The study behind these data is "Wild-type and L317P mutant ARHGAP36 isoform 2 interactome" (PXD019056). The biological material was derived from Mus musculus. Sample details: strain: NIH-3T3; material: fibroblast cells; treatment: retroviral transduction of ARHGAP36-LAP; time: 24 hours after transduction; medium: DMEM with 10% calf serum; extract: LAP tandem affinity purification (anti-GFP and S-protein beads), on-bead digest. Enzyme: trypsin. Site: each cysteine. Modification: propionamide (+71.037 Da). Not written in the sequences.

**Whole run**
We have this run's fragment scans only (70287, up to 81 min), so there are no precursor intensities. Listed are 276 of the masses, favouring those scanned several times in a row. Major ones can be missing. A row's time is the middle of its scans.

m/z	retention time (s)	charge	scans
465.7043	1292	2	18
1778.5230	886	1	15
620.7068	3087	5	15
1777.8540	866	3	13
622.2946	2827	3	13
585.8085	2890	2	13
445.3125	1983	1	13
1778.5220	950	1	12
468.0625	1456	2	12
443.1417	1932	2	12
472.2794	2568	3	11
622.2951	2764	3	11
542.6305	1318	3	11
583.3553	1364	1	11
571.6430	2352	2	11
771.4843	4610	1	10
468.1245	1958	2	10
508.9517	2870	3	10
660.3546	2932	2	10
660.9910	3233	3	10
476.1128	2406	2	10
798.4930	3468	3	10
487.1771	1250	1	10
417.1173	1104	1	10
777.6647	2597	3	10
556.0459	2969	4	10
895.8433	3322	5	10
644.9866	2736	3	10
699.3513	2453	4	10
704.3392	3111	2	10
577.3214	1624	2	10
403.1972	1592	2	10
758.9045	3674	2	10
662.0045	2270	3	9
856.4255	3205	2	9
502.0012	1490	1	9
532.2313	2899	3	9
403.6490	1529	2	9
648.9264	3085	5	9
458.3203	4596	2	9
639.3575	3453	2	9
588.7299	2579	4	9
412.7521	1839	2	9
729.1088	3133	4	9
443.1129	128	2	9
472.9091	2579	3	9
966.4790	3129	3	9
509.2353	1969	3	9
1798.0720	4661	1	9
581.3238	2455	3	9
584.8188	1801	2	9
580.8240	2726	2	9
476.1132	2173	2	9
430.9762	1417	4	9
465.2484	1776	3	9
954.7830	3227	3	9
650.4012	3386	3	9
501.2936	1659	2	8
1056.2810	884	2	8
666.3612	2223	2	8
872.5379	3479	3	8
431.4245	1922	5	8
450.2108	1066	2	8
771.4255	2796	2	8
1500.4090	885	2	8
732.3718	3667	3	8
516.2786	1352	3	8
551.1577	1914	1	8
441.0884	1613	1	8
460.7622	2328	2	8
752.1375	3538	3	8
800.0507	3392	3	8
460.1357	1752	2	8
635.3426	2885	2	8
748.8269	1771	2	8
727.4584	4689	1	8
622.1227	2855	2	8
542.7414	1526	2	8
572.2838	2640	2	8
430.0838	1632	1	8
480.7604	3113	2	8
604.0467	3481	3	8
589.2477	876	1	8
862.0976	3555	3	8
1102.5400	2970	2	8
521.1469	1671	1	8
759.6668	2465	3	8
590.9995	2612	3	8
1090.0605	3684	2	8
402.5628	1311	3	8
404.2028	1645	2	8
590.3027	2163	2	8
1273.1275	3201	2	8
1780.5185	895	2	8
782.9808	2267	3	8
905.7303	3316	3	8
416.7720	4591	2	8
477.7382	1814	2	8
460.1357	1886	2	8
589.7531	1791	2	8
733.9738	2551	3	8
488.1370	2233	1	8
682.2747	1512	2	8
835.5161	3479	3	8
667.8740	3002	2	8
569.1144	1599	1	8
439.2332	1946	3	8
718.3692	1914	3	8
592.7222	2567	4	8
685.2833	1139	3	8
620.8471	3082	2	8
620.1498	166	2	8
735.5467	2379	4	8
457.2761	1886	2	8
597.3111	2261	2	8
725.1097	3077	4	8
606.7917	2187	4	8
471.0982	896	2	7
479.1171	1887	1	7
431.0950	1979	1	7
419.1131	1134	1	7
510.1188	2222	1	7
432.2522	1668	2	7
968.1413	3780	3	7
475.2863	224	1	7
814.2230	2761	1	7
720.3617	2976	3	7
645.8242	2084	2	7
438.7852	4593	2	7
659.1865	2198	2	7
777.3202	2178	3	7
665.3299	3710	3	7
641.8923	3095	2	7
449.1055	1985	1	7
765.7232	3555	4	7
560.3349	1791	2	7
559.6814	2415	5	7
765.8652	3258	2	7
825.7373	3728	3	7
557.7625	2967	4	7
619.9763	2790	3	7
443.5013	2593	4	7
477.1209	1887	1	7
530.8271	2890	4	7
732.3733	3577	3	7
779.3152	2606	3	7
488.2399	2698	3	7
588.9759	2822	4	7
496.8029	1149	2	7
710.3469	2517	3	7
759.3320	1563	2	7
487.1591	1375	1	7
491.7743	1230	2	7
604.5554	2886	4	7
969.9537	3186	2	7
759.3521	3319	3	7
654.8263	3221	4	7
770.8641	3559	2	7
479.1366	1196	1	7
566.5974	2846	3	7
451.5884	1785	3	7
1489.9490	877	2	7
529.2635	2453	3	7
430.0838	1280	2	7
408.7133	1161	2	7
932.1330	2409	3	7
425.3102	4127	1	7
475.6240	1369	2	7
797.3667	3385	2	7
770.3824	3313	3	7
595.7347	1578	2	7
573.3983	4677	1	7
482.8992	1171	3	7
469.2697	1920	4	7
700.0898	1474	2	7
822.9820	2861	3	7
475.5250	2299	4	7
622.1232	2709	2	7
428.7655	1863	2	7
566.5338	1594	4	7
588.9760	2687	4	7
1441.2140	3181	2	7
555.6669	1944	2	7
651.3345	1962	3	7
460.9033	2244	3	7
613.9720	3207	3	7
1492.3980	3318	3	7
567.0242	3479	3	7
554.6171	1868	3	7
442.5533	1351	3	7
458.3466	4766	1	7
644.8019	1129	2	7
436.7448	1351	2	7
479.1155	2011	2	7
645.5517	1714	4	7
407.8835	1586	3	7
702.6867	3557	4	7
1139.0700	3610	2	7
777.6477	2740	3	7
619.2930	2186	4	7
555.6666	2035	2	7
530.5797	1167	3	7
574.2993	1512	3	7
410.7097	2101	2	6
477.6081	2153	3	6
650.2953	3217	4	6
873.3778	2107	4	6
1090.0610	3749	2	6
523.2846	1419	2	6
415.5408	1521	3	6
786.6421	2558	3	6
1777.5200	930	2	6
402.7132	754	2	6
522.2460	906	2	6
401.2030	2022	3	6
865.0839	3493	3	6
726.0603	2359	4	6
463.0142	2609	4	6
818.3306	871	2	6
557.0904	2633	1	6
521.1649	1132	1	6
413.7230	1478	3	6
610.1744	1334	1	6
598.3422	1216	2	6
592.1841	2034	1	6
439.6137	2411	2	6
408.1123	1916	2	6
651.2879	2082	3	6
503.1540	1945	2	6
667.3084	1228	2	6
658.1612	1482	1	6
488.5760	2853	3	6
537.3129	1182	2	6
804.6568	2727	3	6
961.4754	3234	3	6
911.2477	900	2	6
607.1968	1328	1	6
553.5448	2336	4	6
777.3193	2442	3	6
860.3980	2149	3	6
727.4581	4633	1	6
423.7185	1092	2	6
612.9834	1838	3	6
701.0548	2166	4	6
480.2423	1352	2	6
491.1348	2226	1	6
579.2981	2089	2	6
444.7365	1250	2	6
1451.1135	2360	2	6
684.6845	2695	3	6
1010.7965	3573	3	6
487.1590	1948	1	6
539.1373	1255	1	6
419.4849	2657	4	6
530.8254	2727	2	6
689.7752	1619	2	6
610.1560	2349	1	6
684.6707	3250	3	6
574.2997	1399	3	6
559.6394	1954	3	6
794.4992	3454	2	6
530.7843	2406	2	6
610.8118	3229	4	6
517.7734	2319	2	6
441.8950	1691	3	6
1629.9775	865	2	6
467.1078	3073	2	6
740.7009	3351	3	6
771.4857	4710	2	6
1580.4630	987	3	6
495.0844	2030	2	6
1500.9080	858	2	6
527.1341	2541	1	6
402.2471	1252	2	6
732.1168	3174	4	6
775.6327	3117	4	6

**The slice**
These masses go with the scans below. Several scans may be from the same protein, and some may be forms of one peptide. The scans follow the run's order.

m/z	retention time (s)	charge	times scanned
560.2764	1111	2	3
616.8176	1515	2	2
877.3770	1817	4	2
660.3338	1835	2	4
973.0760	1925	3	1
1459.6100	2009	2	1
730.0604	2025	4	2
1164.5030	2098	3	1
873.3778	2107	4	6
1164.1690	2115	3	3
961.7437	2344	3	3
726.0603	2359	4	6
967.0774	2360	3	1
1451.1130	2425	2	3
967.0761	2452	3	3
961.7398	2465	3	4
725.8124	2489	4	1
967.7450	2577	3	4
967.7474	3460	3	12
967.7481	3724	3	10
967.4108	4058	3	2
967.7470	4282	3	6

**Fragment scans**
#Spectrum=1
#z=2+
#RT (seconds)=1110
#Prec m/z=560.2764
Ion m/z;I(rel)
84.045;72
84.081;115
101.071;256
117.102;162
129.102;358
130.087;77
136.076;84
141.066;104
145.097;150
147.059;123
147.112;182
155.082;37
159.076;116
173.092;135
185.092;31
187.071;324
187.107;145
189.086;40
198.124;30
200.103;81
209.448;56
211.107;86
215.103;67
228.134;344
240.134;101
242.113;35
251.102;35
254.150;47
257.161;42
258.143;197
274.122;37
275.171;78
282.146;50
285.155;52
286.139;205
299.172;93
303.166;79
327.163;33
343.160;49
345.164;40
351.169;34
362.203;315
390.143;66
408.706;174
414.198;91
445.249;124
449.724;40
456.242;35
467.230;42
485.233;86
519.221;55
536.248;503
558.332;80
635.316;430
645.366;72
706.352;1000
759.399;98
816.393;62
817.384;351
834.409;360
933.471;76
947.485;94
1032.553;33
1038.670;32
Suggested sequence: ADVQAVCSQK
ID confidence: 0.99
Peak identities: 84.05 = Q-NH3 immonium, 84.08 = K-NH3 immonium, 101.07 = Q immonium, 129.10 = y1-H2O+, 130.09 = y1-NH3+, 147.11 = y1+, 159.08 = a2+, 187.07 = b2+, 187.11 = int DV-CO, 200.10 = int QA, 215.10 = int DV, 228.13 = int VQ, 257.16 = y2-H2O+, 258.14 = a3+, 274.12 = int VC, 275.17 = y2+, 286.14 = b3+, 299.17 = int VQA, 343.16 = int DVQ, 345.16 = y6-NH3++, 362.20 = y3+, 390.14 = int CSQ, 408.71 = y7-H2O++, 414.20 = b4+, 485.23 = b5+, 519.22 = y4-NH3+, 536.25 = y4+, 635.32 = y5+, 706.35 = y6+, 816.39 = y7-H2O+, 817.38 = y7-NH3+, 834.41 = y7+, 933.47 = y8+

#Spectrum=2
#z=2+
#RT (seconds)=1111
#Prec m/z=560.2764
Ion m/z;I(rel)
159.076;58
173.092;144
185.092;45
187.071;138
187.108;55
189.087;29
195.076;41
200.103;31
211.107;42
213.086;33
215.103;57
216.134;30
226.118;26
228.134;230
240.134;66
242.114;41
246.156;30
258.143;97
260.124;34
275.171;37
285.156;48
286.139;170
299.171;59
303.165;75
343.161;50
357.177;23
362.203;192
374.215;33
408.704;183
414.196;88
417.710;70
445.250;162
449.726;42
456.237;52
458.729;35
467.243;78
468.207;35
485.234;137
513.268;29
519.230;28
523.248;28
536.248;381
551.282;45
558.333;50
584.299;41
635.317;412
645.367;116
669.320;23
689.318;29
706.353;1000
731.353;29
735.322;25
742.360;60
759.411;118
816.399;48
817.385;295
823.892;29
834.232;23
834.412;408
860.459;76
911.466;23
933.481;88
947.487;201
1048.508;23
Same precursor as scan 1 and at about the same time. The peaks in common include that scan's b5+, y2+, y3+, y4+, y5+, y6+, y7+ and y8+.
Suggested sequence: ADVQAVCSQK
ID confidence: 0.99
Peak identities: 159.08 = a2+, 187.07 = b2+, 187.11 = int DV-CO, 200.10 = int QA, 215.10 = int DV, 228.13 = int VQ, 258.14 = a3+, 275.17 = y2+, 286.14 = b3+, 299.17 = int VQA, 343.16 = int DVQ, 362.20 = y3+, 408.70 = y7-H2O++, 414.20 = b4+, 417.71 = y7++, 458.73 = y8-NH3++, 467.24 = y8++, 468.21 = b5-NH3+, 485.23 = b5+, 536.25 = y4+, 584.30 = b6+, 635.32 = y5+, 706.35 = y6+, 816.40 = y7-H2O+, 817.39 = y7-NH3+, 834.41 = y7+, 933.48 = y8+, 1048.51 = y9+

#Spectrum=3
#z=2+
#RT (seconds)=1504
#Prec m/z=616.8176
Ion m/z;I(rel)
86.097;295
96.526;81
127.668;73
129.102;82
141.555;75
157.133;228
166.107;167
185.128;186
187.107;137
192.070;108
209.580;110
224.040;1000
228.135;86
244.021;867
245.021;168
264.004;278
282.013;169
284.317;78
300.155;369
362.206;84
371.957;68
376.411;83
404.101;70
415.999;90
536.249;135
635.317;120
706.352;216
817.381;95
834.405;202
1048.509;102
Against scan 1, this peptide measures about 113.08 Da heavier. Recurring here: scan 1's y3+, y4+, y5+, y6+ and y7+. Shifted by that mass: that scan's b2+ to 300.16 (b3+ here).
Suggested sequence: LADVQAVCSQK
ID confidence: 0.99
Peak identities: 86.10 = L/I immonium, 129.10 = y1-H2O+, 157.13 = a2+, 185.13 = b2+, 300.16 = b3+, 362.21 = y3+, 536.25 = y4+, 635.32 = y5+, 706.35 = y6+, 817.38 = y7-NH3+, 834.41 = y7+, 1048.51 = y9+

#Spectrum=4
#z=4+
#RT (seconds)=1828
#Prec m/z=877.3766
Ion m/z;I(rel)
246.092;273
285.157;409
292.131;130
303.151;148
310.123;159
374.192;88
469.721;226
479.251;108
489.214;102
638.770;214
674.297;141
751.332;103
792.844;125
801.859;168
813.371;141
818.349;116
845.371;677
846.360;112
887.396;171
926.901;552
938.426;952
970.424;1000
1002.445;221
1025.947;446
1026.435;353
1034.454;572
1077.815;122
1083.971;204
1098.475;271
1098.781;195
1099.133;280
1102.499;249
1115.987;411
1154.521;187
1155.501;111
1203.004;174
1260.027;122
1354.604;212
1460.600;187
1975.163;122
Suggested sequence: NVACKN[+0.9840]GQTNCYQSYSTM[+15.9949]SITDCRETGSSK
ID confidence: 0.85
Runners-up: NVACKNGQ[+0.9840]TNCYQSYSTM[+15.9949]SITDCRETGSSK (0.10)
Peak identities (top candidate): 246.09 = int AC, 285.16 = b3+, 292.13 = int YQ, 303.15 = int CK, 374.19 = y7-NH3++, 469.72 = y8++, 479.25 = y5+, 489.21 = int ACKN[+0.9840], 638.77 = b11++, 751.33 = y13++, 792.84 = y14-H2O++, 801.86 = y14++, 813.37 = y15-CH4SO++, 845.37 = y15++, 887.40 = b8+, 926.90 = y16++, 938.43 = y8+, 970.42 = y17++, 1002.45 = y18-CH4SO++, 1025.95 = y18-NH3++, 1034.45 = y18++, 1098.48 = y28+++, 1102.50 = b10+, 1115.99 = y19++, 1154.52 = y10+, 1203.00 = y20++, 1260.03 = y21++, 1354.60 = y12+, 1460.60 = y25++

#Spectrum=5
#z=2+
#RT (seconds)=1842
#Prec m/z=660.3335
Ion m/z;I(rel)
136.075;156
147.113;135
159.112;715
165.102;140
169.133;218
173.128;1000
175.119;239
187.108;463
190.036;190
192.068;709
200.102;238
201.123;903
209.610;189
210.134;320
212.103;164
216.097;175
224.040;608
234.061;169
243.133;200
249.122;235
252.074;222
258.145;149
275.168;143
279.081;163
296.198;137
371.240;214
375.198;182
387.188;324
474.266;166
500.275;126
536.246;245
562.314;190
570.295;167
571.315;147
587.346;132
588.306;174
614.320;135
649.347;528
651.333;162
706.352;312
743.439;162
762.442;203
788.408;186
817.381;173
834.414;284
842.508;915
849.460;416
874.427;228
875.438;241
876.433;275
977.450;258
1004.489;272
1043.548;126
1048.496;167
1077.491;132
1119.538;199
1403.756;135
Relative to scan 3, the neutral mass is about 87.03 Da heavier. Shared peaks include scan 3's y4+, y6+, y7+ and y9+. Moved by the same mass: that scan's b3+ to 387.19 (b4+ here).
Suggested sequence: SLADVQAVCSQK
ID confidence: 0.99
Peak identities: 147.11 = y1+, 173.13 = a2+, 201.12 = b2+, 258.15 = y2-NH3+, 275.17 = y2+, 387.19 = b4+, 536.25 = y4+, 614.32 = b6+, 651.33 = precursor-H2O++, 706.35 = y6+, 817.38 = y7-NH3+, 834.41 = y7+, 1048.50 = y9+, 1119.54 = y10+

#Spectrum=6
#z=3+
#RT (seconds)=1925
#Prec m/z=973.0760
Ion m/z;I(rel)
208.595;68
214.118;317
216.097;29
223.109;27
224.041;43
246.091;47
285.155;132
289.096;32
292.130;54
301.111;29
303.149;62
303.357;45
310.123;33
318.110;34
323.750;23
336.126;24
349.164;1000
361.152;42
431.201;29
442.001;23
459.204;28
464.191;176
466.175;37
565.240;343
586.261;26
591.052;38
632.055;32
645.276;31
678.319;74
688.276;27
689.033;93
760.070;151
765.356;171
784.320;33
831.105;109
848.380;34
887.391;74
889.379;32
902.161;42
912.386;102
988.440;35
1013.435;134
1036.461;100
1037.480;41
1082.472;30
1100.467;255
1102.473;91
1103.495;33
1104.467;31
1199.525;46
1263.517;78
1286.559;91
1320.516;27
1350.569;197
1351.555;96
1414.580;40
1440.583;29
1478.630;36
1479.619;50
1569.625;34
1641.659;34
Against scan 4, the neutral mass is about 589.27 Da lighter. The peaks in common include scan 4's b3+ and b8+. Moved by the same mass: that scan's y8+ to 349.16 (y2+ here), y10+ to 565.24 (y4+ here).
Suggested sequence: NVACKN[+0.9840]GQTNCYQSYSTM[+15.9949]SITDCR
ID confidence: 0.75
Runners-up: NVACKNGQ[+0.9840]TNCYQSYSTM[+15.9949]SITDCR (0.10)
Peak identities (top candidate): 214.12 = b2+, 216.10 = int TN, 246.09 = int AC, 285.16 = b3+, 289.10 = int NC, 292.13 = int YQ, 301.11 = int N[+0.9840]GQ, 303.15 = int CK, 349.16 = y2+, 459.20 = b4+, 464.19 = y3+, 466.18 = int CYQ, 565.24 = y4+, 678.32 = y5+, 765.36 = y6+, 784.32 = b13++, 887.39 = b8+, 912.39 = y7+, 988.44 = b9+, 1013.44 = y8+, 1082.47 = y9-H2O+, 1100.47 = y9+, 1102.47 = b10+, 1199.53 = y10-CH4SO+, 1263.52 = y10+, 1286.56 = y11-CH4SO+, 1350.57 = y11+, 1478.63 = y12+, 1641.66 = y13+

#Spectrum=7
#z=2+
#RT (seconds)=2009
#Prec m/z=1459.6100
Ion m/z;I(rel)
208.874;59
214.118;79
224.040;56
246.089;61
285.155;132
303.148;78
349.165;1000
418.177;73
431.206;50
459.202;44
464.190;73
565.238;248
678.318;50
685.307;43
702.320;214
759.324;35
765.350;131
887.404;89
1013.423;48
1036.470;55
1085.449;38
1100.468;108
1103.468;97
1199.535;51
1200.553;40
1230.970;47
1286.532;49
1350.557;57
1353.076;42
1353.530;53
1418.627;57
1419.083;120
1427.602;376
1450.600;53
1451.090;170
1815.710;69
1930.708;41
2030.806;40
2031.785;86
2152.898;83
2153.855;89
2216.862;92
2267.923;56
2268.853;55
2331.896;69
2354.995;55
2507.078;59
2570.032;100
Suggested sequence: NVACKN[+0.9840]GQTNCYQSYSTM[+15.9949]SITDCR picked at isotope +1
ID confidence: 0.90
Peak identities: 214.12 = b2+, 246.09 = int AC, 285.16 = b3+, 303.15 = int CK, 349.17 = y2+, 431.21 = a4+, 459.20 = b4+, 464.19 = y3+, 565.24 = y4+, 678.32 = y5+, 685.31 = b6-NH3+, 702.32 = b6+, 765.35 = y6+, 887.40 = b8+, 1013.42 = y8+, 1036.47 = y9-CH4SO+, 1085.45 = b10-NH3+, 1100.47 = y9+, 1199.54 = y10-CH4SO+, 1350.56 = y11+, 1450.60 = precursor-NH3++, 1451.09 = precursor-NH3++ iso1, 1815.71 = y14+, 2030.81 = y16+, 2152.90 = b18+

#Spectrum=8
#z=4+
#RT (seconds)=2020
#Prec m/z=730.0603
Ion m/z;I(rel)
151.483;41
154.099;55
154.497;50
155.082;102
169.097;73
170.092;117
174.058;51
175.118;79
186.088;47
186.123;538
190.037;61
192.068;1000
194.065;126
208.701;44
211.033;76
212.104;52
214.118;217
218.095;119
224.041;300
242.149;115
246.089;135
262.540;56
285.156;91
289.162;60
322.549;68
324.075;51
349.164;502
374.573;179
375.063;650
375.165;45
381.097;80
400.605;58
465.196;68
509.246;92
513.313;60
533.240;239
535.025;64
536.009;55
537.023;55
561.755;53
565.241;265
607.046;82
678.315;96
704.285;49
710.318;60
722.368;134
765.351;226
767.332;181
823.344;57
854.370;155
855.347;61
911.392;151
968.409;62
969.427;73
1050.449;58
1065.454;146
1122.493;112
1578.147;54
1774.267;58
Against scan 4, the neutral mass is about 589.27 Da lighter. Shared peaks include scan 4's b3+. Moved by the same mass: that scan's y8+ to 349.16 (y2+ here), y12+ to 765.35 (y6+ here).
Suggested sequence: NVACKN[+0.9840]GQTNCYQSYSTM[+15.9949]SITDCR
ID confidence: 0.65
Runners-up: NVACKNGQTN[+0.9840]CYQSYSTM[+15.9949]SITDCR (0.15)
Peak identities (top candidate): 175.12 = y1+, 186.12 = a2+, 214.12 = b2+, 285.16 = b3+, 349.16 = y2+, 565.24 = y4+, 678.32 = y5+, 765.35 = y6+

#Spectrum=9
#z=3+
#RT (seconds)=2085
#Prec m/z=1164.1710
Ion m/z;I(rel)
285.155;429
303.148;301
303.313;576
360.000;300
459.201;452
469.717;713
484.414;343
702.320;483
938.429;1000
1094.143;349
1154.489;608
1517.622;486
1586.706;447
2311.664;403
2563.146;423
Compared with scan 4, the neutral mass is about 15.99 Da lighter. Recurring here: that scan's b3+, y8+ and y8++.
Suggested sequence: NVACKN[+0.9840]GQTNCYQSYSTMSITDCRETGSSK
ID confidence: 0.55
Peak identities: 285.16 = b3+, 303.15 = int CK, 459.20 = b4+, 469.72 = y8++, 702.32 = b6+, 938.43 = y8+, 1154.49 = y10+, 1586.71 = y14+

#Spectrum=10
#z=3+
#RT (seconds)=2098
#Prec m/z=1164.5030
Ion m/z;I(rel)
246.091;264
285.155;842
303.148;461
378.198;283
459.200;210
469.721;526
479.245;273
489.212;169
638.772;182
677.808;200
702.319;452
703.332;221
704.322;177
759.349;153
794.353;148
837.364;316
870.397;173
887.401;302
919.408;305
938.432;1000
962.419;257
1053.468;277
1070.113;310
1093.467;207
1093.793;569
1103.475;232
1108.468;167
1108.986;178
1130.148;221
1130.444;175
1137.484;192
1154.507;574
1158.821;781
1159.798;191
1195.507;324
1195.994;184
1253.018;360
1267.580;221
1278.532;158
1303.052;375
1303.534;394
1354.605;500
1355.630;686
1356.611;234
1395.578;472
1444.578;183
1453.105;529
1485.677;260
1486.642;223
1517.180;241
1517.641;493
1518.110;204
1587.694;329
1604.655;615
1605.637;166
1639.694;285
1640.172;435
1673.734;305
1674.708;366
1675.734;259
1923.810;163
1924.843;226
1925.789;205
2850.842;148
Suggested sequence: NVACKN[+0.9840]GQTNCYQSYSTMSITDCRETGSSK picked at isotope +1
ID confidence: 0.80
Peak identities: 285.16 = b3+, 378.20 = y4+, 459.20 = b4+, 469.72 = y8++, 479.25 = y5+, 489.21 = int ACKN[+0.9840], 638.77 = b11++, 677.81 = y12++, 702.32 = b6+, 759.35 = b7+, 837.36 = y15++, 887.40 = b8+, 938.43 = y8+, 962.42 = y17++, 1053.47 = y9+, 1137.48 = y10-NH3+, 1154.51 = y10+, 1267.58 = y11+, 1354.61 = y12+, 1485.68 = y13+, 1673.73 = y15+, 1923.81 = y17+

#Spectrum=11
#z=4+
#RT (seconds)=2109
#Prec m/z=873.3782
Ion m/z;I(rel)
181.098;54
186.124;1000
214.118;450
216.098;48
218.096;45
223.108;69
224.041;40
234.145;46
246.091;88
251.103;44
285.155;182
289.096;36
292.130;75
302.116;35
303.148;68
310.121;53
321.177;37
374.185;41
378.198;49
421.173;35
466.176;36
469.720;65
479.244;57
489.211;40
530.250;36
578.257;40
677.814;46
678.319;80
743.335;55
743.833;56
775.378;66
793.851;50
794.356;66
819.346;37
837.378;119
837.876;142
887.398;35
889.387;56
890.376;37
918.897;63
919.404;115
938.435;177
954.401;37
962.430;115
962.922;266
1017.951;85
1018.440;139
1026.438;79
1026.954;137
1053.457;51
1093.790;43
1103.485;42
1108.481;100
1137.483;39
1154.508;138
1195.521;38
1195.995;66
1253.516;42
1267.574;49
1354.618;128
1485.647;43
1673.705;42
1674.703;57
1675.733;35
Compared with scan 4, the neutral mass is about 15.99 Da lighter. Recurring here: that scan's b3+, b8+, y5+, y8+, y8++, y10+ and y12+. Moved by the same mass, divided by the ion's charge: scan 4's y13++ to 743.34, y14++ to 793.85, y15++ to 837.38, y16++ to 918.90, y17++ to 962.43.
Suggested sequence: NVACKN[+0.9840]GQTNCYQSYSTMSITDCRETGSSK
ID confidence: 0.80
Peak identities: 186.12 = a2+, 214.12 = b2+, 216.10 = int TN, 218.10 = int AC-CO, 223.11 = int SY-CO, 234.15 = y2+, 246.09 = int AC, 251.10 = int SY, 285.16 = b3+, 289.10 = int NC, 292.13 = int YQ, 303.15 = int CK, 321.18 = y3+, 374.19 = y7-NH3++, 378.20 = y4+, 466.18 = int CYQ, 469.72 = y8++, 479.24 = y5+, 489.21 = int ACKN[+0.9840], 677.81 = y12++, 743.34 = y13++, 743.83 = y13++ iso1, 793.85 = y14++, 794.36 = y14++ iso1, 819.35 = b14-NH3++, 837.38 = y15++, 837.88 = y15++ iso1, 887.40 = b8+, 918.90 = y16++, 919.40 = y16++ iso1, 938.44 = y8+, 962.43 = y17++, 1017.95 = y18-NH3++, 1026.44 = y18++, 1053.46 = y9+, 1137.48 = y10-NH3+, 1154.51 = y10+, 1267.57 = y11+, 1354.62 = y12+, 1485.65 = y13+

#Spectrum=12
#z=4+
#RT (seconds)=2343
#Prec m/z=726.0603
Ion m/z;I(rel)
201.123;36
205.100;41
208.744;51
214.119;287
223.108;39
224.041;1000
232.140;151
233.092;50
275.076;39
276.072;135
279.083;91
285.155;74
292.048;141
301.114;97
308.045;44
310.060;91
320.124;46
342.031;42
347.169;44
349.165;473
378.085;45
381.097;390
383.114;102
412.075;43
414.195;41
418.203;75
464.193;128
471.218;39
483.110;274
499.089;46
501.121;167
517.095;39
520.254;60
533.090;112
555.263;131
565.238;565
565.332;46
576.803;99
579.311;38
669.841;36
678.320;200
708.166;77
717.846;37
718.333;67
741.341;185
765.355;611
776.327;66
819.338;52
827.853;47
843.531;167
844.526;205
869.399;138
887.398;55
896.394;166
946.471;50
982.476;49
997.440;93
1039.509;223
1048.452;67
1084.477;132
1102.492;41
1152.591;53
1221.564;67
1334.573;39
Against scan 4, the neutral mass is about 605.27 Da lighter. Recurring here: scan 4's b3+, b8+ and b10+.
Suggested sequence: NVACKN[+0.9840]GQTNCYQSYSTMSITDCR
ID confidence: 0.70
Runners-up: NVACKNGQ[+0.9840]TNCYQSYSTMSITDCR (0.15); NVACKNGQTN[+0.9840]CYQSYSTMSITDCR (0.05)
Peak identities (top candidate): 214.12 = b2+, 285.16 = b3+, 301.11 = int N[+0.9840]GQ, 320.12 = int STM, 349.17 = y2+, 464.19 = y3+, 565.24 = y4+, 678.32 = y5+, 741.34 = b7-H2O+, 765.36 = y6+, 819.34 = b14-NH3++, 827.85 = b14++, 869.40 = b8-H2O+, 887.40 = b8+, 896.39 = y7+, 997.44 = y8+, 1084.48 = y9+, 1102.49 = b10+, 1334.57 = y11+

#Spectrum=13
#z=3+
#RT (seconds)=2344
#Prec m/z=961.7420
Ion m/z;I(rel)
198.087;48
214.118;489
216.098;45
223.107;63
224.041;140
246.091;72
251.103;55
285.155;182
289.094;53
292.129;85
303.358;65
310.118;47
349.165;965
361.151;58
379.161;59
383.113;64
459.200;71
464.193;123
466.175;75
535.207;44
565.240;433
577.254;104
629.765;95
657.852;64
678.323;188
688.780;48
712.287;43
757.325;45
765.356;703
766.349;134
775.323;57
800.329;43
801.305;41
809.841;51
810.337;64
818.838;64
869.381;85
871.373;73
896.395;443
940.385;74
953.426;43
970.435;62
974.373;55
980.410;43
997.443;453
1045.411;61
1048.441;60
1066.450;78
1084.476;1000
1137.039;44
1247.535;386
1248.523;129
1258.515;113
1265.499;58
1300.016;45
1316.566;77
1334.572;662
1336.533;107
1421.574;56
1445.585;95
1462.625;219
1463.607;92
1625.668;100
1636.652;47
Suggested sequence: NVACKN[-17.0265]GQTNCYQSYSTMSITDCR
ID confidence: 0.40
Runners-up: NVACKNGQ[-17.0265]TNCYQSYSTMSITDCR (0.30)
Peak identities (top candidate): 198.09 = int TN-H2O, 214.12 = b2+, 216.10 = int TN, 223.11 = int SY-CO, 246.09 = int AC, 251.10 = int SY, 285.16 = b3+, 289.09 = int NC, 292.13 = int YQ, 349.17 = y2+, 361.15 = int YQS-H2O, 379.16 = int YQS, 459.20 = b4+, 464.19 = y3+, 466.18 = int CYQ, 565.24 = y4+, 629.77 = b11++, 678.32 = y5+, 765.36 = y6+, 775.32 = b13++, 809.84 = b14-H2O++, 810.34 = b14-NH3++, 818.84 = b14++, 869.38 = b8+, 896.40 = y7+, 953.43 = b9-NH3+, 970.44 = b9+, 980.41 = y8-NH3+, 997.44 = y8+, 1066.45 = y9-H2O+, 1084.48 = b10+, 1247.54 = y10+, 1258.52 = b11+, 1300.02 = y21++, 1316.57 = y11-H2O+, 1334.57 = y11+, 1421.57 = b12+, 1445.59 = y12-NH3+, 1462.63 = y12+, 1625.67 = y13+, 1636.65 = b14+

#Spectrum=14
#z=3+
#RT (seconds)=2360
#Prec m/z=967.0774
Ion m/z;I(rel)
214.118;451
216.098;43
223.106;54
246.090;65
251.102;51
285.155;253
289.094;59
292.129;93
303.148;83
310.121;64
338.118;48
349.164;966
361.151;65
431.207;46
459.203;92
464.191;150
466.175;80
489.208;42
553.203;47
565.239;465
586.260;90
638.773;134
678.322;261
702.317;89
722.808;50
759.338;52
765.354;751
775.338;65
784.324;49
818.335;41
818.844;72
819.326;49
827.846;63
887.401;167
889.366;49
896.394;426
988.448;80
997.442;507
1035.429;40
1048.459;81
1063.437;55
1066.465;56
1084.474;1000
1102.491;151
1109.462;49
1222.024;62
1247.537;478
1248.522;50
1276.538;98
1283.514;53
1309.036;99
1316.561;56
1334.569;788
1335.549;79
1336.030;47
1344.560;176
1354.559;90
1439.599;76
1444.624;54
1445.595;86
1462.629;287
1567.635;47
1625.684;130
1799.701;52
Suggested sequence: NVACKNGQTN[-17.0265]CYQSYSTM[+15.9949]SITDCR
ID confidence: 0.15
Runners-up: NVACKN[-17.0265]GQTNCYQSYSTM[+15.9949]SITDCR (0.15); NVACKNGQ[-17.0265]TNCYQSYSTM[+15.9949]SITDCR (0.10)
Peak identities (top candidate): 214.12 = b2+, 216.10 = int QS, 223.11 = int SY-CO, 246.09 = int AC, 251.10 = int SY, 285.16 = b3+, 292.13 = int YQ, 303.15 = int CK, 310.12 = int CY-CO, 338.12 = int CY, 349.16 = y2+, 431.21 = a4+, 459.20 = b4+, 464.19 = y3+, 466.18 = int CYQ, 553.20 = int CYQS, 565.24 = y4+, 678.32 = y5+, 765.35 = y6+, 818.84 = b14++, 1066.47 = b10-H2O+, 1084.47 = b10+

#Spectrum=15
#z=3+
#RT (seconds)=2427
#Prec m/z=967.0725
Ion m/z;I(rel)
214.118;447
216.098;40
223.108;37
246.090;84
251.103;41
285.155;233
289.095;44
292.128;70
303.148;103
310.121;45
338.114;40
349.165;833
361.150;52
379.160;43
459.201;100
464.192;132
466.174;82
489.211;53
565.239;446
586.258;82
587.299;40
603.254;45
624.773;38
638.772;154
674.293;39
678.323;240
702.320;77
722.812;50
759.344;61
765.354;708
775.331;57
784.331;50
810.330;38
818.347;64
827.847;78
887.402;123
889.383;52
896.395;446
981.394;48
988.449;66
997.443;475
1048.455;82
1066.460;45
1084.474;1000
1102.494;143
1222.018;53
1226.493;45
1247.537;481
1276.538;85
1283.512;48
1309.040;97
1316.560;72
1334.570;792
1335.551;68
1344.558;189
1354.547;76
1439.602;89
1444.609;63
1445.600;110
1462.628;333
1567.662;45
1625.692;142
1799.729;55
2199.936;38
Suggested sequence: NVACKNGQTN[-17.0265]CYQSYSTM[+15.9949]SITDCR
ID confidence: 0.25
Runners-up: NVACKN[-17.0265]GQTNCYQSYSTM[+15.9949]SITDCR (0.25); NVACKNGQ[-17.0265]TNCYQSYSTM[+15.9949]SITDCR (0.20)
Peak identities (top candidate): 214.12 = b2+, 216.10 = int QS, 223.11 = int SY-CO, 246.09 = int AC, 251.10 = int SY, 285.16 = b3+, 292.13 = int YQ, 303.15 = int CK, 310.12 = int CY-CO, 338.11 = int CY, 349.17 = y2+, 361.15 = int YQS-H2O, 379.16 = int YQS, 459.20 = b4+, 464.19 = y3+, 466.17 = int CYQ, 565.24 = y4+, 587.30 = b5+, 678.32 = y5+, 765.35 = y6+, 775.33 = b13++, 810.33 = b14-NH3++, 1084.47 = b10+, 1354.55 = b23-NH3++, 1799.73 = b15+

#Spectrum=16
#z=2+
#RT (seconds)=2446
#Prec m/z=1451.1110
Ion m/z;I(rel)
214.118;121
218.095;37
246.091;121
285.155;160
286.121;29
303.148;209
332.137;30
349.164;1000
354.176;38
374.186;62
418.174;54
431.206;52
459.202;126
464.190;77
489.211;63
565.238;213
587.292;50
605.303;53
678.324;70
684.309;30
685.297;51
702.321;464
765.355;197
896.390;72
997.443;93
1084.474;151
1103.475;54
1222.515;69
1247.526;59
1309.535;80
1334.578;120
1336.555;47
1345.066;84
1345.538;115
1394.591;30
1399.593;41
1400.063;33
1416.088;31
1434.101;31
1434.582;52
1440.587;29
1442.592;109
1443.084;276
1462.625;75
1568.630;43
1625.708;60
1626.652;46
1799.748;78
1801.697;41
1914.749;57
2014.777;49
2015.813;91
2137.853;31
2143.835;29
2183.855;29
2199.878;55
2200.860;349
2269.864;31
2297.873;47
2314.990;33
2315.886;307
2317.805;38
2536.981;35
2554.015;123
Suggested sequence: NVACKN[+0.9840]GQTNCYQSYSTMSITDCR
ID confidence: 0.70
Runners-up: NVACKNGQTN[+0.9840]CYQSYSTMSITDCR (0.25)
Peak identities (top candidate): 214.12 = b2+, 218.10 = int AC-CO, 246.09 = int AC, 285.16 = b3+, 303.15 = int CK, 332.14 = y2-NH3+, 349.16 = y2+, 374.19 = int ACK, 418.17 = int CKN[+0.9840], 431.21 = a4+, 459.20 = b4+, 464.19 = y3+, 489.21 = int ACKN[+0.9840], 565.24 = y4+, 587.29 = b5+, 678.32 = y5+, 684.31 = b6-H2O+, 685.30 = b6-NH3+, 702.32 = b6+, 765.36 = y6+, 896.39 = y7+, 997.44 = y8+, 1084.47 = y9+, 1247.53 = y10+, 1334.58 = y11+, 1442.59 = precursor-NH3++, 1443.08 = precursor-NH3++ iso1, 1462.63 = y12+, 1799.75 = y14+

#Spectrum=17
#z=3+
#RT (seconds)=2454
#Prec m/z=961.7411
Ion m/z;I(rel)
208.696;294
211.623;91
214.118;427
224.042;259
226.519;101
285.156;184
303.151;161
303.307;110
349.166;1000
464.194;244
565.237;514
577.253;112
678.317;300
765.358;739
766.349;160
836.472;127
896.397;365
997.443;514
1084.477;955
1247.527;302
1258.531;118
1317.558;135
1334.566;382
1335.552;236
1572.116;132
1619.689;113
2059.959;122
Suggested sequence: NVACKNGQTN[-17.0265]CYQSYSTMSITDCR
ID confidence: 0.25
Runners-up: NVACKN[-17.0265]GQTNCYQSYSTMSITDCR (0.25); NVACKNGQ[-17.0265]TNCYQSYSTMSITDCR (0.15); NVACKNGQTNCYQ[-17.0265]SYSTMSITDCR (0.05)
Peak identities (top candidate): 214.12 = b2+, 285.16 = b3+, 303.15 = int CK, 349.17 = y2+, 464.19 = y3+, 565.24 = y4+, 678.32 = y5+, 765.36 = y6+, 896.40 = y7+, 997.44 = y8+, 1084.48 = b10+, 1247.53 = y10+, 1258.53 = b11+, 1317.56 = y11-NH3+, 1334.57 = y11+, 1335.55 = y22++

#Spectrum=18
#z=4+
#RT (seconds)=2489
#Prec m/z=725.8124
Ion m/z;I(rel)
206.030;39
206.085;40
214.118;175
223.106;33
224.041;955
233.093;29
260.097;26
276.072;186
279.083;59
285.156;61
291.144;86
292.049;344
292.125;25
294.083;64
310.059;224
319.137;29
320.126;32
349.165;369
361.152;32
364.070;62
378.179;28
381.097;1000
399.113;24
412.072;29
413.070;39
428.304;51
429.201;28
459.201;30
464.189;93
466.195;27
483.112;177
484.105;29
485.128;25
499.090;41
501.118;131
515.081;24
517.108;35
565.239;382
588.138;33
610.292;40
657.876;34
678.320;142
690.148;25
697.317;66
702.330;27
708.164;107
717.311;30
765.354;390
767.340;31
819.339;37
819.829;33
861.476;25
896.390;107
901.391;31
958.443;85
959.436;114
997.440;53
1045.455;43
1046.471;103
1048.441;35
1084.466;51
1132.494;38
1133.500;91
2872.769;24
Suggested sequence: NVACKNGQTNCYQSYSTMSITDCR
ID confidence: 0.90
Peak identities: 214.12 = b2+, 285.16 = b3+, 320.13 = int STM, 349.17 = y2+, 459.20 = b4+, 464.19 = y3+, 466.20 = int QSYS, 565.24 = y4+, 678.32 = y5+, 765.35 = y6+, 896.39 = y7+, 997.44 = y8+, 1084.47 = y9+

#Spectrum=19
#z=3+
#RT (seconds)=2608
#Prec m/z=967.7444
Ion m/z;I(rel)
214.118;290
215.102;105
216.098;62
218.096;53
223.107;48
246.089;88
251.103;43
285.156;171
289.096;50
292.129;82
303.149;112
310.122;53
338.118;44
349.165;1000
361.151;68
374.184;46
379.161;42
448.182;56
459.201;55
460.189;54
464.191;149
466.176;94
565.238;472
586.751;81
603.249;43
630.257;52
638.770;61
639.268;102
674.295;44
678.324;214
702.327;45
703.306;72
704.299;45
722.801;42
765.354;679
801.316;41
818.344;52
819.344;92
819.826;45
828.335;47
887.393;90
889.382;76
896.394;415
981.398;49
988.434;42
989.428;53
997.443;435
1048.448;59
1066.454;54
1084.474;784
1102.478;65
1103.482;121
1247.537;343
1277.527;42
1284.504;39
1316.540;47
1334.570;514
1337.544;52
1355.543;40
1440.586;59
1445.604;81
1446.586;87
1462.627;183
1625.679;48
Compared with scan 18, the neutral mass is about 0.99 Da heavier. Shared peaks include scan 18's y2+, y3+, y4+, y5+, y6+, y7+, y8+ and y9+.
Suggested sequence: NVACKN[+0.9840]GQTNCYQSYSTMSITDCR
ID confidence: 0.95
Peak identities: 214.12 = b2+, 216.10 = int TN, 218.10 = int AC-CO, 223.11 = int SY-CO, 246.09 = int AC, 251.10 = int SY, 285.16 = b3+, 289.10 = int NC, 292.13 = int YQ, 303.15 = int CK, 310.12 = int CY-CO, 338.12 = int CY, 349.17 = y2+, 361.15 = int YQS-H2O, 374.18 = int ACK, 379.16 = int YQS, 459.20 = b4+, 464.19 = y3+, 466.18 = int CYQ, 565.24 = y4+, 630.26 = b11-NH3++, 638.77 = b11++, 678.32 = y5+, 702.33 = b6+, 765.35 = y6+, 896.39 = y7+, 997.44 = y8+, 1066.45 = y9-H2O+, 1084.47 = y9+, 1247.54 = y10+, 1334.57 = y11+, 1355.54 = b23-NH3++, 1445.60 = y12-NH3+, 1462.63 = y12+, 1625.68 = y13+

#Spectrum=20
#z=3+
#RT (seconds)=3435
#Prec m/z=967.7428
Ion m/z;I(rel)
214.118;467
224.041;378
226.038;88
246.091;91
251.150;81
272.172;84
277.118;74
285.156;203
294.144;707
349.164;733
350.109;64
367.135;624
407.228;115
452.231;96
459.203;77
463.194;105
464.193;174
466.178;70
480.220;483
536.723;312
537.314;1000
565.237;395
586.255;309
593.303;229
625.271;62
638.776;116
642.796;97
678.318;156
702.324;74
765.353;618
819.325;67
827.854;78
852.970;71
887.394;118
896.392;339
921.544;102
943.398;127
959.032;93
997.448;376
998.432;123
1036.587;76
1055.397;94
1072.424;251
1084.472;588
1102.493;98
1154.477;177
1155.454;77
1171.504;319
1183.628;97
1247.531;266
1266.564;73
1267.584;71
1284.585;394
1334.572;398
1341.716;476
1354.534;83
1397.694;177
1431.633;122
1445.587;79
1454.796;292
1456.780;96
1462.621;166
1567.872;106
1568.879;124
Same precursor as scan 19, but 14 min later. The peaks in common include scan 19's y5+, y6+, y7+, y8+, y9+, y10+, y11+ and y12+.
Suggested sequence: NVACKN[+0.9840]GQTNCYQSYSTMSITDCR
ID confidence: 0.95
Peak identities: 214.12 = b2+, 285.16 = b3+, 349.16 = y2+, 459.20 = b4+, 464.19 = y3+, 466.18 = int CYQ, 565.24 = y4+, 638.78 = b11++, 678.32 = y5+, 702.32 = b6+, 765.35 = y6+, 819.33 = b14-NH3++, 827.85 = b14++, 887.39 = b8+, 896.39 = y7+, 997.45 = y8+, 1084.47 = y9+, 1102.49 = b10+, 1247.53 = y10+, 1334.57 = y11+, 1445.59 = y12-NH3+, 1462.62 = y12+

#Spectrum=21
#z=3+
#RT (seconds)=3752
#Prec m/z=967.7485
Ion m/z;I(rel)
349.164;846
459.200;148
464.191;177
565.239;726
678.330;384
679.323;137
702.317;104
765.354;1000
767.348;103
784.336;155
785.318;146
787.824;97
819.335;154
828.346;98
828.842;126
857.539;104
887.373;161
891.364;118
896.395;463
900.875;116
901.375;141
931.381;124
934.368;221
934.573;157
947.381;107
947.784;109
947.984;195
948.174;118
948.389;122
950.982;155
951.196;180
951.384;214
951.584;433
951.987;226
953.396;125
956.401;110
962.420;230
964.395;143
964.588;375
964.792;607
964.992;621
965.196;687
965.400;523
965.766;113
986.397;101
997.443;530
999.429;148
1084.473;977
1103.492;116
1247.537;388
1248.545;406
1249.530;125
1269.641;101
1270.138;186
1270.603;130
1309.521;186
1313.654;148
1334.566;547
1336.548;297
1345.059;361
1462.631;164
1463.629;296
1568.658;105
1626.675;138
Same precursor as scan 19, but 19 min later. Shared peaks include scan 19's y4+, y6+, y7+, y8+, y9+, y10+, y11+ and y12+.
Suggested sequence: NVACKN[+0.9840]GQTNCYQSYSTMSITDCR
ID confidence: 0.70
Runners-up: NVACKNGQTNCYQ[+0.9840]SYSTMSITDCR (0.10); NVACKNGQTN[+0.9840]CYQSYSTMSITDCR (0.05)
Peak identities (top candidate): 349.16 = y2+, 459.20 = b4+, 464.19 = y3+, 565.24 = y4+, 702.32 = b6+, 765.35 = y6+, 784.34 = b13++, 819.34 = b14-NH3++, 891.36 = y14-H2O++, 896.40 = y7+, 900.88 = b15-NH3++, 901.38 = b15-NH3++ iso1, 948.39 = y15-H2O++, 997.44 = y8+, 1084.47 = y9+, 1247.54 = y10+, 1248.55 = y10+ iso1, 1334.57 = y11+, 1462.63 = y12+

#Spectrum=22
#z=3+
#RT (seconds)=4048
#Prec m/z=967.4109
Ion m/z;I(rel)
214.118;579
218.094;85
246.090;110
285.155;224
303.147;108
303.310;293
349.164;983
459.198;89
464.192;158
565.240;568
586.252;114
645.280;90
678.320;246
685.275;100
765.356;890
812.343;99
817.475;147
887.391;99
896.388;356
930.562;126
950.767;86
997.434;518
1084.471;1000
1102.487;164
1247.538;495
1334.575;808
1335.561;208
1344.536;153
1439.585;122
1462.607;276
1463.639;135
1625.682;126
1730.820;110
Same neutral mass as scan 18, in a different charge state, but 26 min later. The peaks in common include scan 18's y2+, y3+, y4+, y5+, y6+, y7+, y8+ and y9+.
Suggested sequence: NVACKNGQTNCYQSYSTMSITDCR
ID confidence: 0.90
Peak identities: 214.12 = b2+, 218.09 = int AC-CO, 246.09 = int AC, 285.16 = b3+, 303.15 = int CK, 349.16 = y2+, 459.20 = b4+, 464.19 = y3+, 565.24 = y4+, 678.32 = y5+, 765.36 = y6+, 896.39 = y7+, 997.43 = y8+, 1084.47 = y9+, 1247.54 = y10+, 1334.58 = y11+, 1335.56 = y22-NH3++, 1462.61 = y12+, 1625.68 = y13+

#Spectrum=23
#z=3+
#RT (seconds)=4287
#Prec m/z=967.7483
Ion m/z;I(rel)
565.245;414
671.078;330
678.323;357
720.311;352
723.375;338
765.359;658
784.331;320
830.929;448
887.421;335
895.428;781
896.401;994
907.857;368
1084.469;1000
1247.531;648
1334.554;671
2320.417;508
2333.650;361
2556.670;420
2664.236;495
The same precursor as scan 19, but 28 min later. The peaks in common include scan 19's y4+, y5+, y6+, y7+, y9+, y10+ and y11+.
Suggested sequence: NVACKN[+0.9840]GQTNCYQSYSTMSITDCR
ID confidence: 0.65
Runners-up: N[+0.9840]VACKNGQTNCYQSYSTMSITDCR (0.10); NVACKNGQ[+0.9840]TNCYQSYSTMSITDCR (0.05)
Peak identities (top candidate): 565.25 = y4+, 678.32 = y5+, 720.31 = b12++, 765.36 = y6+, 784.33 = b13++, 887.42 = b8+, 896.40 = y7+, 1084.47 = y9+, 1247.53 = y10+, 1334.55 = y11+

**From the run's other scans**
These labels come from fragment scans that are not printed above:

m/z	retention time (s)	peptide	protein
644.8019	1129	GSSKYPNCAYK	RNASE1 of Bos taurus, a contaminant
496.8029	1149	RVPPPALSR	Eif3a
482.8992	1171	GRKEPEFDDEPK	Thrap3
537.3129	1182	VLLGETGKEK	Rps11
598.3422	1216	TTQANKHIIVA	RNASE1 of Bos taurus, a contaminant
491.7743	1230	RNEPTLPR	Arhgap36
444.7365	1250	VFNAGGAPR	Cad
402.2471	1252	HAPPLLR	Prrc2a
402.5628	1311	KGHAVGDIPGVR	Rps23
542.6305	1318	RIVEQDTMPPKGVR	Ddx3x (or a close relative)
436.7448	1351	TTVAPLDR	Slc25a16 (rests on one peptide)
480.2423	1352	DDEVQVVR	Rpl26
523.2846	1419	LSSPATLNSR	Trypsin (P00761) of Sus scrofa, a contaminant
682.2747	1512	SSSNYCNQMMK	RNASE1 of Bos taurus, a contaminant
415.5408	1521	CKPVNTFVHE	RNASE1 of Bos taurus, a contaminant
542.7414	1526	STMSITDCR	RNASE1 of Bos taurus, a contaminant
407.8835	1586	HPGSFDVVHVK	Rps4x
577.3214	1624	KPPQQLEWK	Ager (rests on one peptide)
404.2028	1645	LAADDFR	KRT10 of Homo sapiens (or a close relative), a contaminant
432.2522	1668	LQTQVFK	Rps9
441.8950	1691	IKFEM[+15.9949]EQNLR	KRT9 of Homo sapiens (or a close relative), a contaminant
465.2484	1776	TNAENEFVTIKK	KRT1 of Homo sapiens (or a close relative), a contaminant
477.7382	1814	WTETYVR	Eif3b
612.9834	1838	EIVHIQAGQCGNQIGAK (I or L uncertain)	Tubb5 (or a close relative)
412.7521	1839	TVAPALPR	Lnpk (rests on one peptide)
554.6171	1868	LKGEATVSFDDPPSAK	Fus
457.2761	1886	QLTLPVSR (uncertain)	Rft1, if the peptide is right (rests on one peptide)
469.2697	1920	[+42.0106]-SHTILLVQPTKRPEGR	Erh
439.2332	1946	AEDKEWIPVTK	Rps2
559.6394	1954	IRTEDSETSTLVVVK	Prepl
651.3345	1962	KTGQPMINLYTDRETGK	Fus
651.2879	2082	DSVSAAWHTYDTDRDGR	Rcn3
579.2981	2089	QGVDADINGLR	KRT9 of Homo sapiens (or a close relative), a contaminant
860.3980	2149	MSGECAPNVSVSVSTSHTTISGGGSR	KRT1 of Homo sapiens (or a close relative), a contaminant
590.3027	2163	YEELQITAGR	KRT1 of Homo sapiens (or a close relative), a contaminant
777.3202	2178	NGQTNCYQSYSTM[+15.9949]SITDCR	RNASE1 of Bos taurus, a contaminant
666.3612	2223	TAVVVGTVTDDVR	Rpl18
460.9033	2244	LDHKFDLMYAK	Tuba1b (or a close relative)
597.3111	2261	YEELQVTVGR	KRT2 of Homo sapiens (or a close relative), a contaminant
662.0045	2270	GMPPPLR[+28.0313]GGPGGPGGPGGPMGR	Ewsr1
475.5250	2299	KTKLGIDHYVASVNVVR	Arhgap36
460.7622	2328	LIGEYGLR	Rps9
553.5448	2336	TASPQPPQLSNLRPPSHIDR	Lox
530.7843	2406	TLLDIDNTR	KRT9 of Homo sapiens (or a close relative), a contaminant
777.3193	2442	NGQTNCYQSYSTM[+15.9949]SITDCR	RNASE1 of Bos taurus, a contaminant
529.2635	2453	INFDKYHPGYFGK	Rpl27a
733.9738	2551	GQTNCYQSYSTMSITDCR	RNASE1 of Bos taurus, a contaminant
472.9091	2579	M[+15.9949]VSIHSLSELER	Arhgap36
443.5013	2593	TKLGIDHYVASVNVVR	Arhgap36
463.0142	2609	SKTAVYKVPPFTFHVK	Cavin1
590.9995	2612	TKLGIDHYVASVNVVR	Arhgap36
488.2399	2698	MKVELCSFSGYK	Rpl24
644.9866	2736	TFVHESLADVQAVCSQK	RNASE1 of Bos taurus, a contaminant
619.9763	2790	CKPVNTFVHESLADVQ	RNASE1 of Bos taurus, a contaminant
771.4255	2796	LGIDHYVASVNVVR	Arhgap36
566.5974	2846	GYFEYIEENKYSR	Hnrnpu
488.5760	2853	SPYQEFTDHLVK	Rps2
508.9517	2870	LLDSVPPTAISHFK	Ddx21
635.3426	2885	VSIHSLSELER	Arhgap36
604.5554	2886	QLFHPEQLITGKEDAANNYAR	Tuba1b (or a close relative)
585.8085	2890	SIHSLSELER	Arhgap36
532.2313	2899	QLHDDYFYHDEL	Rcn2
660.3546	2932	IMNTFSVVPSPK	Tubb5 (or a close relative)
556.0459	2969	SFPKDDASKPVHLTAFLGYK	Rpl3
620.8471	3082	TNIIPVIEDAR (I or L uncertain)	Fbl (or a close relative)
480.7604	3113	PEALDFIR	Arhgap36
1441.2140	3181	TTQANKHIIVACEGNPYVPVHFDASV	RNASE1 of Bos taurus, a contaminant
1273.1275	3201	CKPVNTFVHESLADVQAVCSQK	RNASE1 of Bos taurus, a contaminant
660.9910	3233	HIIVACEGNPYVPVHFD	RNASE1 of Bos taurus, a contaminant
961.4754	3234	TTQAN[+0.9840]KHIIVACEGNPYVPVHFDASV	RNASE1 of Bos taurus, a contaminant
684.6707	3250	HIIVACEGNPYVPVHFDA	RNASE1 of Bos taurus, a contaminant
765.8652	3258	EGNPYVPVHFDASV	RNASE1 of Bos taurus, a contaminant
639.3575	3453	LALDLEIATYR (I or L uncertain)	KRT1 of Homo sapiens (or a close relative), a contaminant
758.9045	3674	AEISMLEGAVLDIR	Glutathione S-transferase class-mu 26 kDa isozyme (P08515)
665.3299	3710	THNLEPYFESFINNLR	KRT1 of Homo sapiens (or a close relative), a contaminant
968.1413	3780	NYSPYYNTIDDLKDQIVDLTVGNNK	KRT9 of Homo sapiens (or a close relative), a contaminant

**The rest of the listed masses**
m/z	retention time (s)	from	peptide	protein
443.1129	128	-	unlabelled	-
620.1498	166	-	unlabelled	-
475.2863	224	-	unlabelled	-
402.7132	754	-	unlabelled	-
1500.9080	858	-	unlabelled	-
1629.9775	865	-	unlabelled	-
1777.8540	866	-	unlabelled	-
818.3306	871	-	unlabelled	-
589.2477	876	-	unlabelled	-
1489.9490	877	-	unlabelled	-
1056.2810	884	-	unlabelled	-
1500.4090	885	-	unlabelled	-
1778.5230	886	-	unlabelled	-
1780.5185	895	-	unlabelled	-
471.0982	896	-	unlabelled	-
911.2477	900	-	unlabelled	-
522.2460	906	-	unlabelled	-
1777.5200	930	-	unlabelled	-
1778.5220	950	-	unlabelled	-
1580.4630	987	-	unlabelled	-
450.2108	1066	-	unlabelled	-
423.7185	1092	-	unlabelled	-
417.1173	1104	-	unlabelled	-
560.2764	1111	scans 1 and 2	ADVQAVCSQK	RNASE1 of Bos taurus, a contaminant
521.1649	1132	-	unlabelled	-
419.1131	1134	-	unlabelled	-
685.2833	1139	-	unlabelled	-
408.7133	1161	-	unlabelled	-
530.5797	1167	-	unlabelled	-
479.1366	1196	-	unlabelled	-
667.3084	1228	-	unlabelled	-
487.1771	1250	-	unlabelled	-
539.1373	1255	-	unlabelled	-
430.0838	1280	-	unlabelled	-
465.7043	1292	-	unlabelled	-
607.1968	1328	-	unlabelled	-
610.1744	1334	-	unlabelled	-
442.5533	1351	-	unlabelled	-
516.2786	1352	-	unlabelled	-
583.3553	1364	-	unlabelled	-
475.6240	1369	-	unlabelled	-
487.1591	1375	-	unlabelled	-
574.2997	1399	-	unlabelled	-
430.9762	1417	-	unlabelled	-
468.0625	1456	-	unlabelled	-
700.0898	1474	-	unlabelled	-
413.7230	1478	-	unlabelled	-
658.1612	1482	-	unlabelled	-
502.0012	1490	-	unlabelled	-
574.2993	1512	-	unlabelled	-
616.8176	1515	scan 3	LADVQAVCSQK	RNASE1 of Bos taurus, a contaminant
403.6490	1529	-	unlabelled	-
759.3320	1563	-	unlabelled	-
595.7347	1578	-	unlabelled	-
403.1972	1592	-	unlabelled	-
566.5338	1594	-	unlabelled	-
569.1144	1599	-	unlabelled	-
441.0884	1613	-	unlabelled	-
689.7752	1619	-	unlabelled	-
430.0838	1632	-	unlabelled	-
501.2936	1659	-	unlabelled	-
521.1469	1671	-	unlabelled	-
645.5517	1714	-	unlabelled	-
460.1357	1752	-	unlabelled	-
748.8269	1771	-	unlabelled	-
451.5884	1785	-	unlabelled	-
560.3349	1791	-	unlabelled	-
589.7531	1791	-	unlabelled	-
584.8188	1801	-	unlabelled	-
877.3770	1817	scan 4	NVACKN[+0.9840]GQTNCYQSYSTM[+15.9949]SITDCRETGSSK (site uncertain)	RNASE1 of Bos taurus, a contaminant
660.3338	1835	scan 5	SLADVQAVCSQK	RNASE1 of Bos taurus, a contaminant
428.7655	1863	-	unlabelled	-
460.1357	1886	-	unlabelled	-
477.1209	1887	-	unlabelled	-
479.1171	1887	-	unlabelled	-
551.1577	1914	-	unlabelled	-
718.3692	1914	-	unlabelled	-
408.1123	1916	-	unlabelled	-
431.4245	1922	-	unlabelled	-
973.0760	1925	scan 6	NVACKN[+0.9840]GQTNCYQSYSTM[+15.9949]SITDCR (site uncertain)	RNASE1 of Bos taurus, a contaminant
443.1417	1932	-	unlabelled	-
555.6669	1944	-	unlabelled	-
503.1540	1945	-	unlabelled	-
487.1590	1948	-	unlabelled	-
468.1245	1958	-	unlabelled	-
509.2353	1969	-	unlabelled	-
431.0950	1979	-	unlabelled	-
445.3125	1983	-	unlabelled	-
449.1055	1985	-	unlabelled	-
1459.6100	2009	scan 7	NVACKN[+0.9840]GQTNCYQSYSTM[+15.9949]SITDCR picked at isotope +1	RNASE1 of Bos taurus, a contaminant
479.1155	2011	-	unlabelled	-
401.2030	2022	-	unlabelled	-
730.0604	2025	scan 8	NVACKN[+0.9840]GQTNCYQSYSTM[+15.9949]SITDCR (uncertain)	RNASE1 of Bos taurus, a contaminant, if the peptide is right
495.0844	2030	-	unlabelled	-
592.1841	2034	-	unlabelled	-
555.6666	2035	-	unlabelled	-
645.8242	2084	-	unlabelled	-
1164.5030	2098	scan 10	NVACKN[+0.9840]GQTNCYQSYSTMSITDCRETGSSK picked at isotope +1 (uncertain)	RNASE1 of Bos taurus, a contaminant, if the peptide is right
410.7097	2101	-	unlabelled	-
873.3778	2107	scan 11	NVACKN[+0.9840]GQTNCYQSYSTMSITDCRETGSSK (uncertain)	RNASE1 of Bos taurus, a contaminant, if the peptide is right
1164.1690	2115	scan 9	NVACKN[+0.9840]GQTNCYQSYSTMSITDCRETGSSK (uncertain)	RNASE1 of Bos taurus, a contaminant, if the peptide is right
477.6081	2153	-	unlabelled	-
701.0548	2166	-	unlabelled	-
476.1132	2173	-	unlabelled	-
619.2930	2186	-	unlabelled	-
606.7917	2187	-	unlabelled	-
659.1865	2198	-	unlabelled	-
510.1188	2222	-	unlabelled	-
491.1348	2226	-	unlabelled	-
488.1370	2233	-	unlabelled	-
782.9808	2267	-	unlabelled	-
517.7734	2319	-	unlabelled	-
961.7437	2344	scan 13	NVACKN[-17.0265]GQTNCYQSYSTMSITDCR (only a guess)	RNASE1 of Bos taurus, a contaminant, if the peptide is right
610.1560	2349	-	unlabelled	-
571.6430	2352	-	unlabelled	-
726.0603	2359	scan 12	NVACKN[+0.9840]GQTNCYQSYSTMSITDCR (site uncertain)	RNASE1 of Bos taurus, a contaminant
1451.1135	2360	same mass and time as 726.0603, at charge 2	NVACKN[+0.9840]GQTNCYQSYSTMSITDCR (site uncertain)	RNASE1 of Bos taurus, a contaminant
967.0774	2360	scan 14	NVACKNGQTN[-17.0265]CYQSYSTM[+15.9949]SITDCR (only a guess)	RNASE1 of Bos taurus, a contaminant, if the peptide is right
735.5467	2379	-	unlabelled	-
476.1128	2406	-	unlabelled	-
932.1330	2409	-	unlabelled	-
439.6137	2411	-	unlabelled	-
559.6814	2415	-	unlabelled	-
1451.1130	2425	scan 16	NVACKN[+0.9840]GQTNCYQSYSTMSITDCR (site uncertain)	RNASE1 of Bos taurus, a contaminant
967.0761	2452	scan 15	NVACKNGQTN[-17.0265]CYQSYSTM[+15.9949]SITDCR (only a guess)	RNASE1 of Bos taurus, a contaminant, if the peptide is right
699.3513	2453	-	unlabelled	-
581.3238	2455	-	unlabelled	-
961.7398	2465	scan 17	NVACKNGQTN[-17.0265]CYQSYSTMSITDCR (only a guess)	RNASE1 of Bos taurus, a contaminant, if the peptide is right
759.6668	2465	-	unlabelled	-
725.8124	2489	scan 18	NVACKNGQTNCYQSYSTMSITDCR	RNASE1 of Bos taurus, a contaminant
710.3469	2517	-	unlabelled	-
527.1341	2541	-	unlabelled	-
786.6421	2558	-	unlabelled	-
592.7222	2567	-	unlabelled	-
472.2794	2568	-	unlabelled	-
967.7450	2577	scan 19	NVACKN[+0.9840]GQTNCYQSYSTMSITDCR	RNASE1 of Bos taurus, a contaminant
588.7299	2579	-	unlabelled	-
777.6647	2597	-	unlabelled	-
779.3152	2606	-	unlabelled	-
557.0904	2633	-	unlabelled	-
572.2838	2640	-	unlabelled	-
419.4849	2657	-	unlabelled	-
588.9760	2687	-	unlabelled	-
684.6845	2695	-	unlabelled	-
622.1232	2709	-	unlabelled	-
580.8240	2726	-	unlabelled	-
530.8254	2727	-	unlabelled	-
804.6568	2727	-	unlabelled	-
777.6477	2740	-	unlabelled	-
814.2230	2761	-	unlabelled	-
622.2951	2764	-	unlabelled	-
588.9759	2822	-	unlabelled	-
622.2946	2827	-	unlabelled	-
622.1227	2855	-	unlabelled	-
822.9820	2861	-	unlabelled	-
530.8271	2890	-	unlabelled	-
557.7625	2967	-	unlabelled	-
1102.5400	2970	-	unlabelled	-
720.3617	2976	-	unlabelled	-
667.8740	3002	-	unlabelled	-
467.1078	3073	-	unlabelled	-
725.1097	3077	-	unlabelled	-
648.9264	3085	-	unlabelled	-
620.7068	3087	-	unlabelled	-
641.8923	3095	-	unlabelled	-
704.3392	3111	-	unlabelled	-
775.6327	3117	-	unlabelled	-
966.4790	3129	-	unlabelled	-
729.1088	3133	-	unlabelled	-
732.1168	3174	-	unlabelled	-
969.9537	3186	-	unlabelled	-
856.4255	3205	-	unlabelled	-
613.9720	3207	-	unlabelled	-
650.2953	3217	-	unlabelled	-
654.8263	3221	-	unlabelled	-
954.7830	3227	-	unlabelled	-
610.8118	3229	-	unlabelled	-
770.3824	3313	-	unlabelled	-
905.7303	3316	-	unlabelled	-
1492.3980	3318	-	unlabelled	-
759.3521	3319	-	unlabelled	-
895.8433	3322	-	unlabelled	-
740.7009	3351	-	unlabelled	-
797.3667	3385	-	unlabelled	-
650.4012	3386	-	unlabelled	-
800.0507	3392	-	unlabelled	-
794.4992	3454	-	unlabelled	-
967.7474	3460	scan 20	NVACKN[+0.9840]GQTNCYQSYSTMSITDCR	RNASE1 of Bos taurus, a contaminant
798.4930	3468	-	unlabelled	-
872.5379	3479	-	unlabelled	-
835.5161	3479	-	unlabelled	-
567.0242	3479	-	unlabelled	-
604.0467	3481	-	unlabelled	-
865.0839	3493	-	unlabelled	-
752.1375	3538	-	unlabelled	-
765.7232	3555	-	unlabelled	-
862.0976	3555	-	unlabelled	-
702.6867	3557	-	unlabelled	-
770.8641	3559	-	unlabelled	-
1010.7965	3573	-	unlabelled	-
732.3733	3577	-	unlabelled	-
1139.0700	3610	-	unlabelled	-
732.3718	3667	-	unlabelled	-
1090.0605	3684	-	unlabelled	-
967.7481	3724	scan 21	NVACKN[+0.9840]GQTNCYQSYSTMSITDCR (site uncertain)	RNASE1 of Bos taurus, a contaminant
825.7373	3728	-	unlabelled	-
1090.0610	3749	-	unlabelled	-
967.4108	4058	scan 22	NVACKNGQTNCYQSYSTMSITDCR	RNASE1 of Bos taurus, a contaminant
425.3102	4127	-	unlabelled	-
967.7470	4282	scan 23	NVACKN[+0.9840]GQTNCYQSYSTMSITDCR (site uncertain)	RNASE1 of Bos taurus, a contaminant
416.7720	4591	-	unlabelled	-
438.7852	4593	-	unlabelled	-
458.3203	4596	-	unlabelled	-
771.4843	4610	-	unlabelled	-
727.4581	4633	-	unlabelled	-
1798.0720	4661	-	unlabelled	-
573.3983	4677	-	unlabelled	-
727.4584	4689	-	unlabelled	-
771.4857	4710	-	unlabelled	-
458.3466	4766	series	likely an ethoxylated polymer, in a series with steps of C2H4O	-

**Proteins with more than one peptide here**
- Scans 1, 2, 3, 4, 5, 6, 7, 12, 16, 18, 19, 20, 21, 22 and 23: 5 peptides of Ribonuclease pancreatic (RNASE1, P61823, Bos taurus), a common contaminant. These scans cover residues 76-117 of its 150 residues. Scans 8, 9, 10, 11, 13, 14, 15 and 17 may belong here too.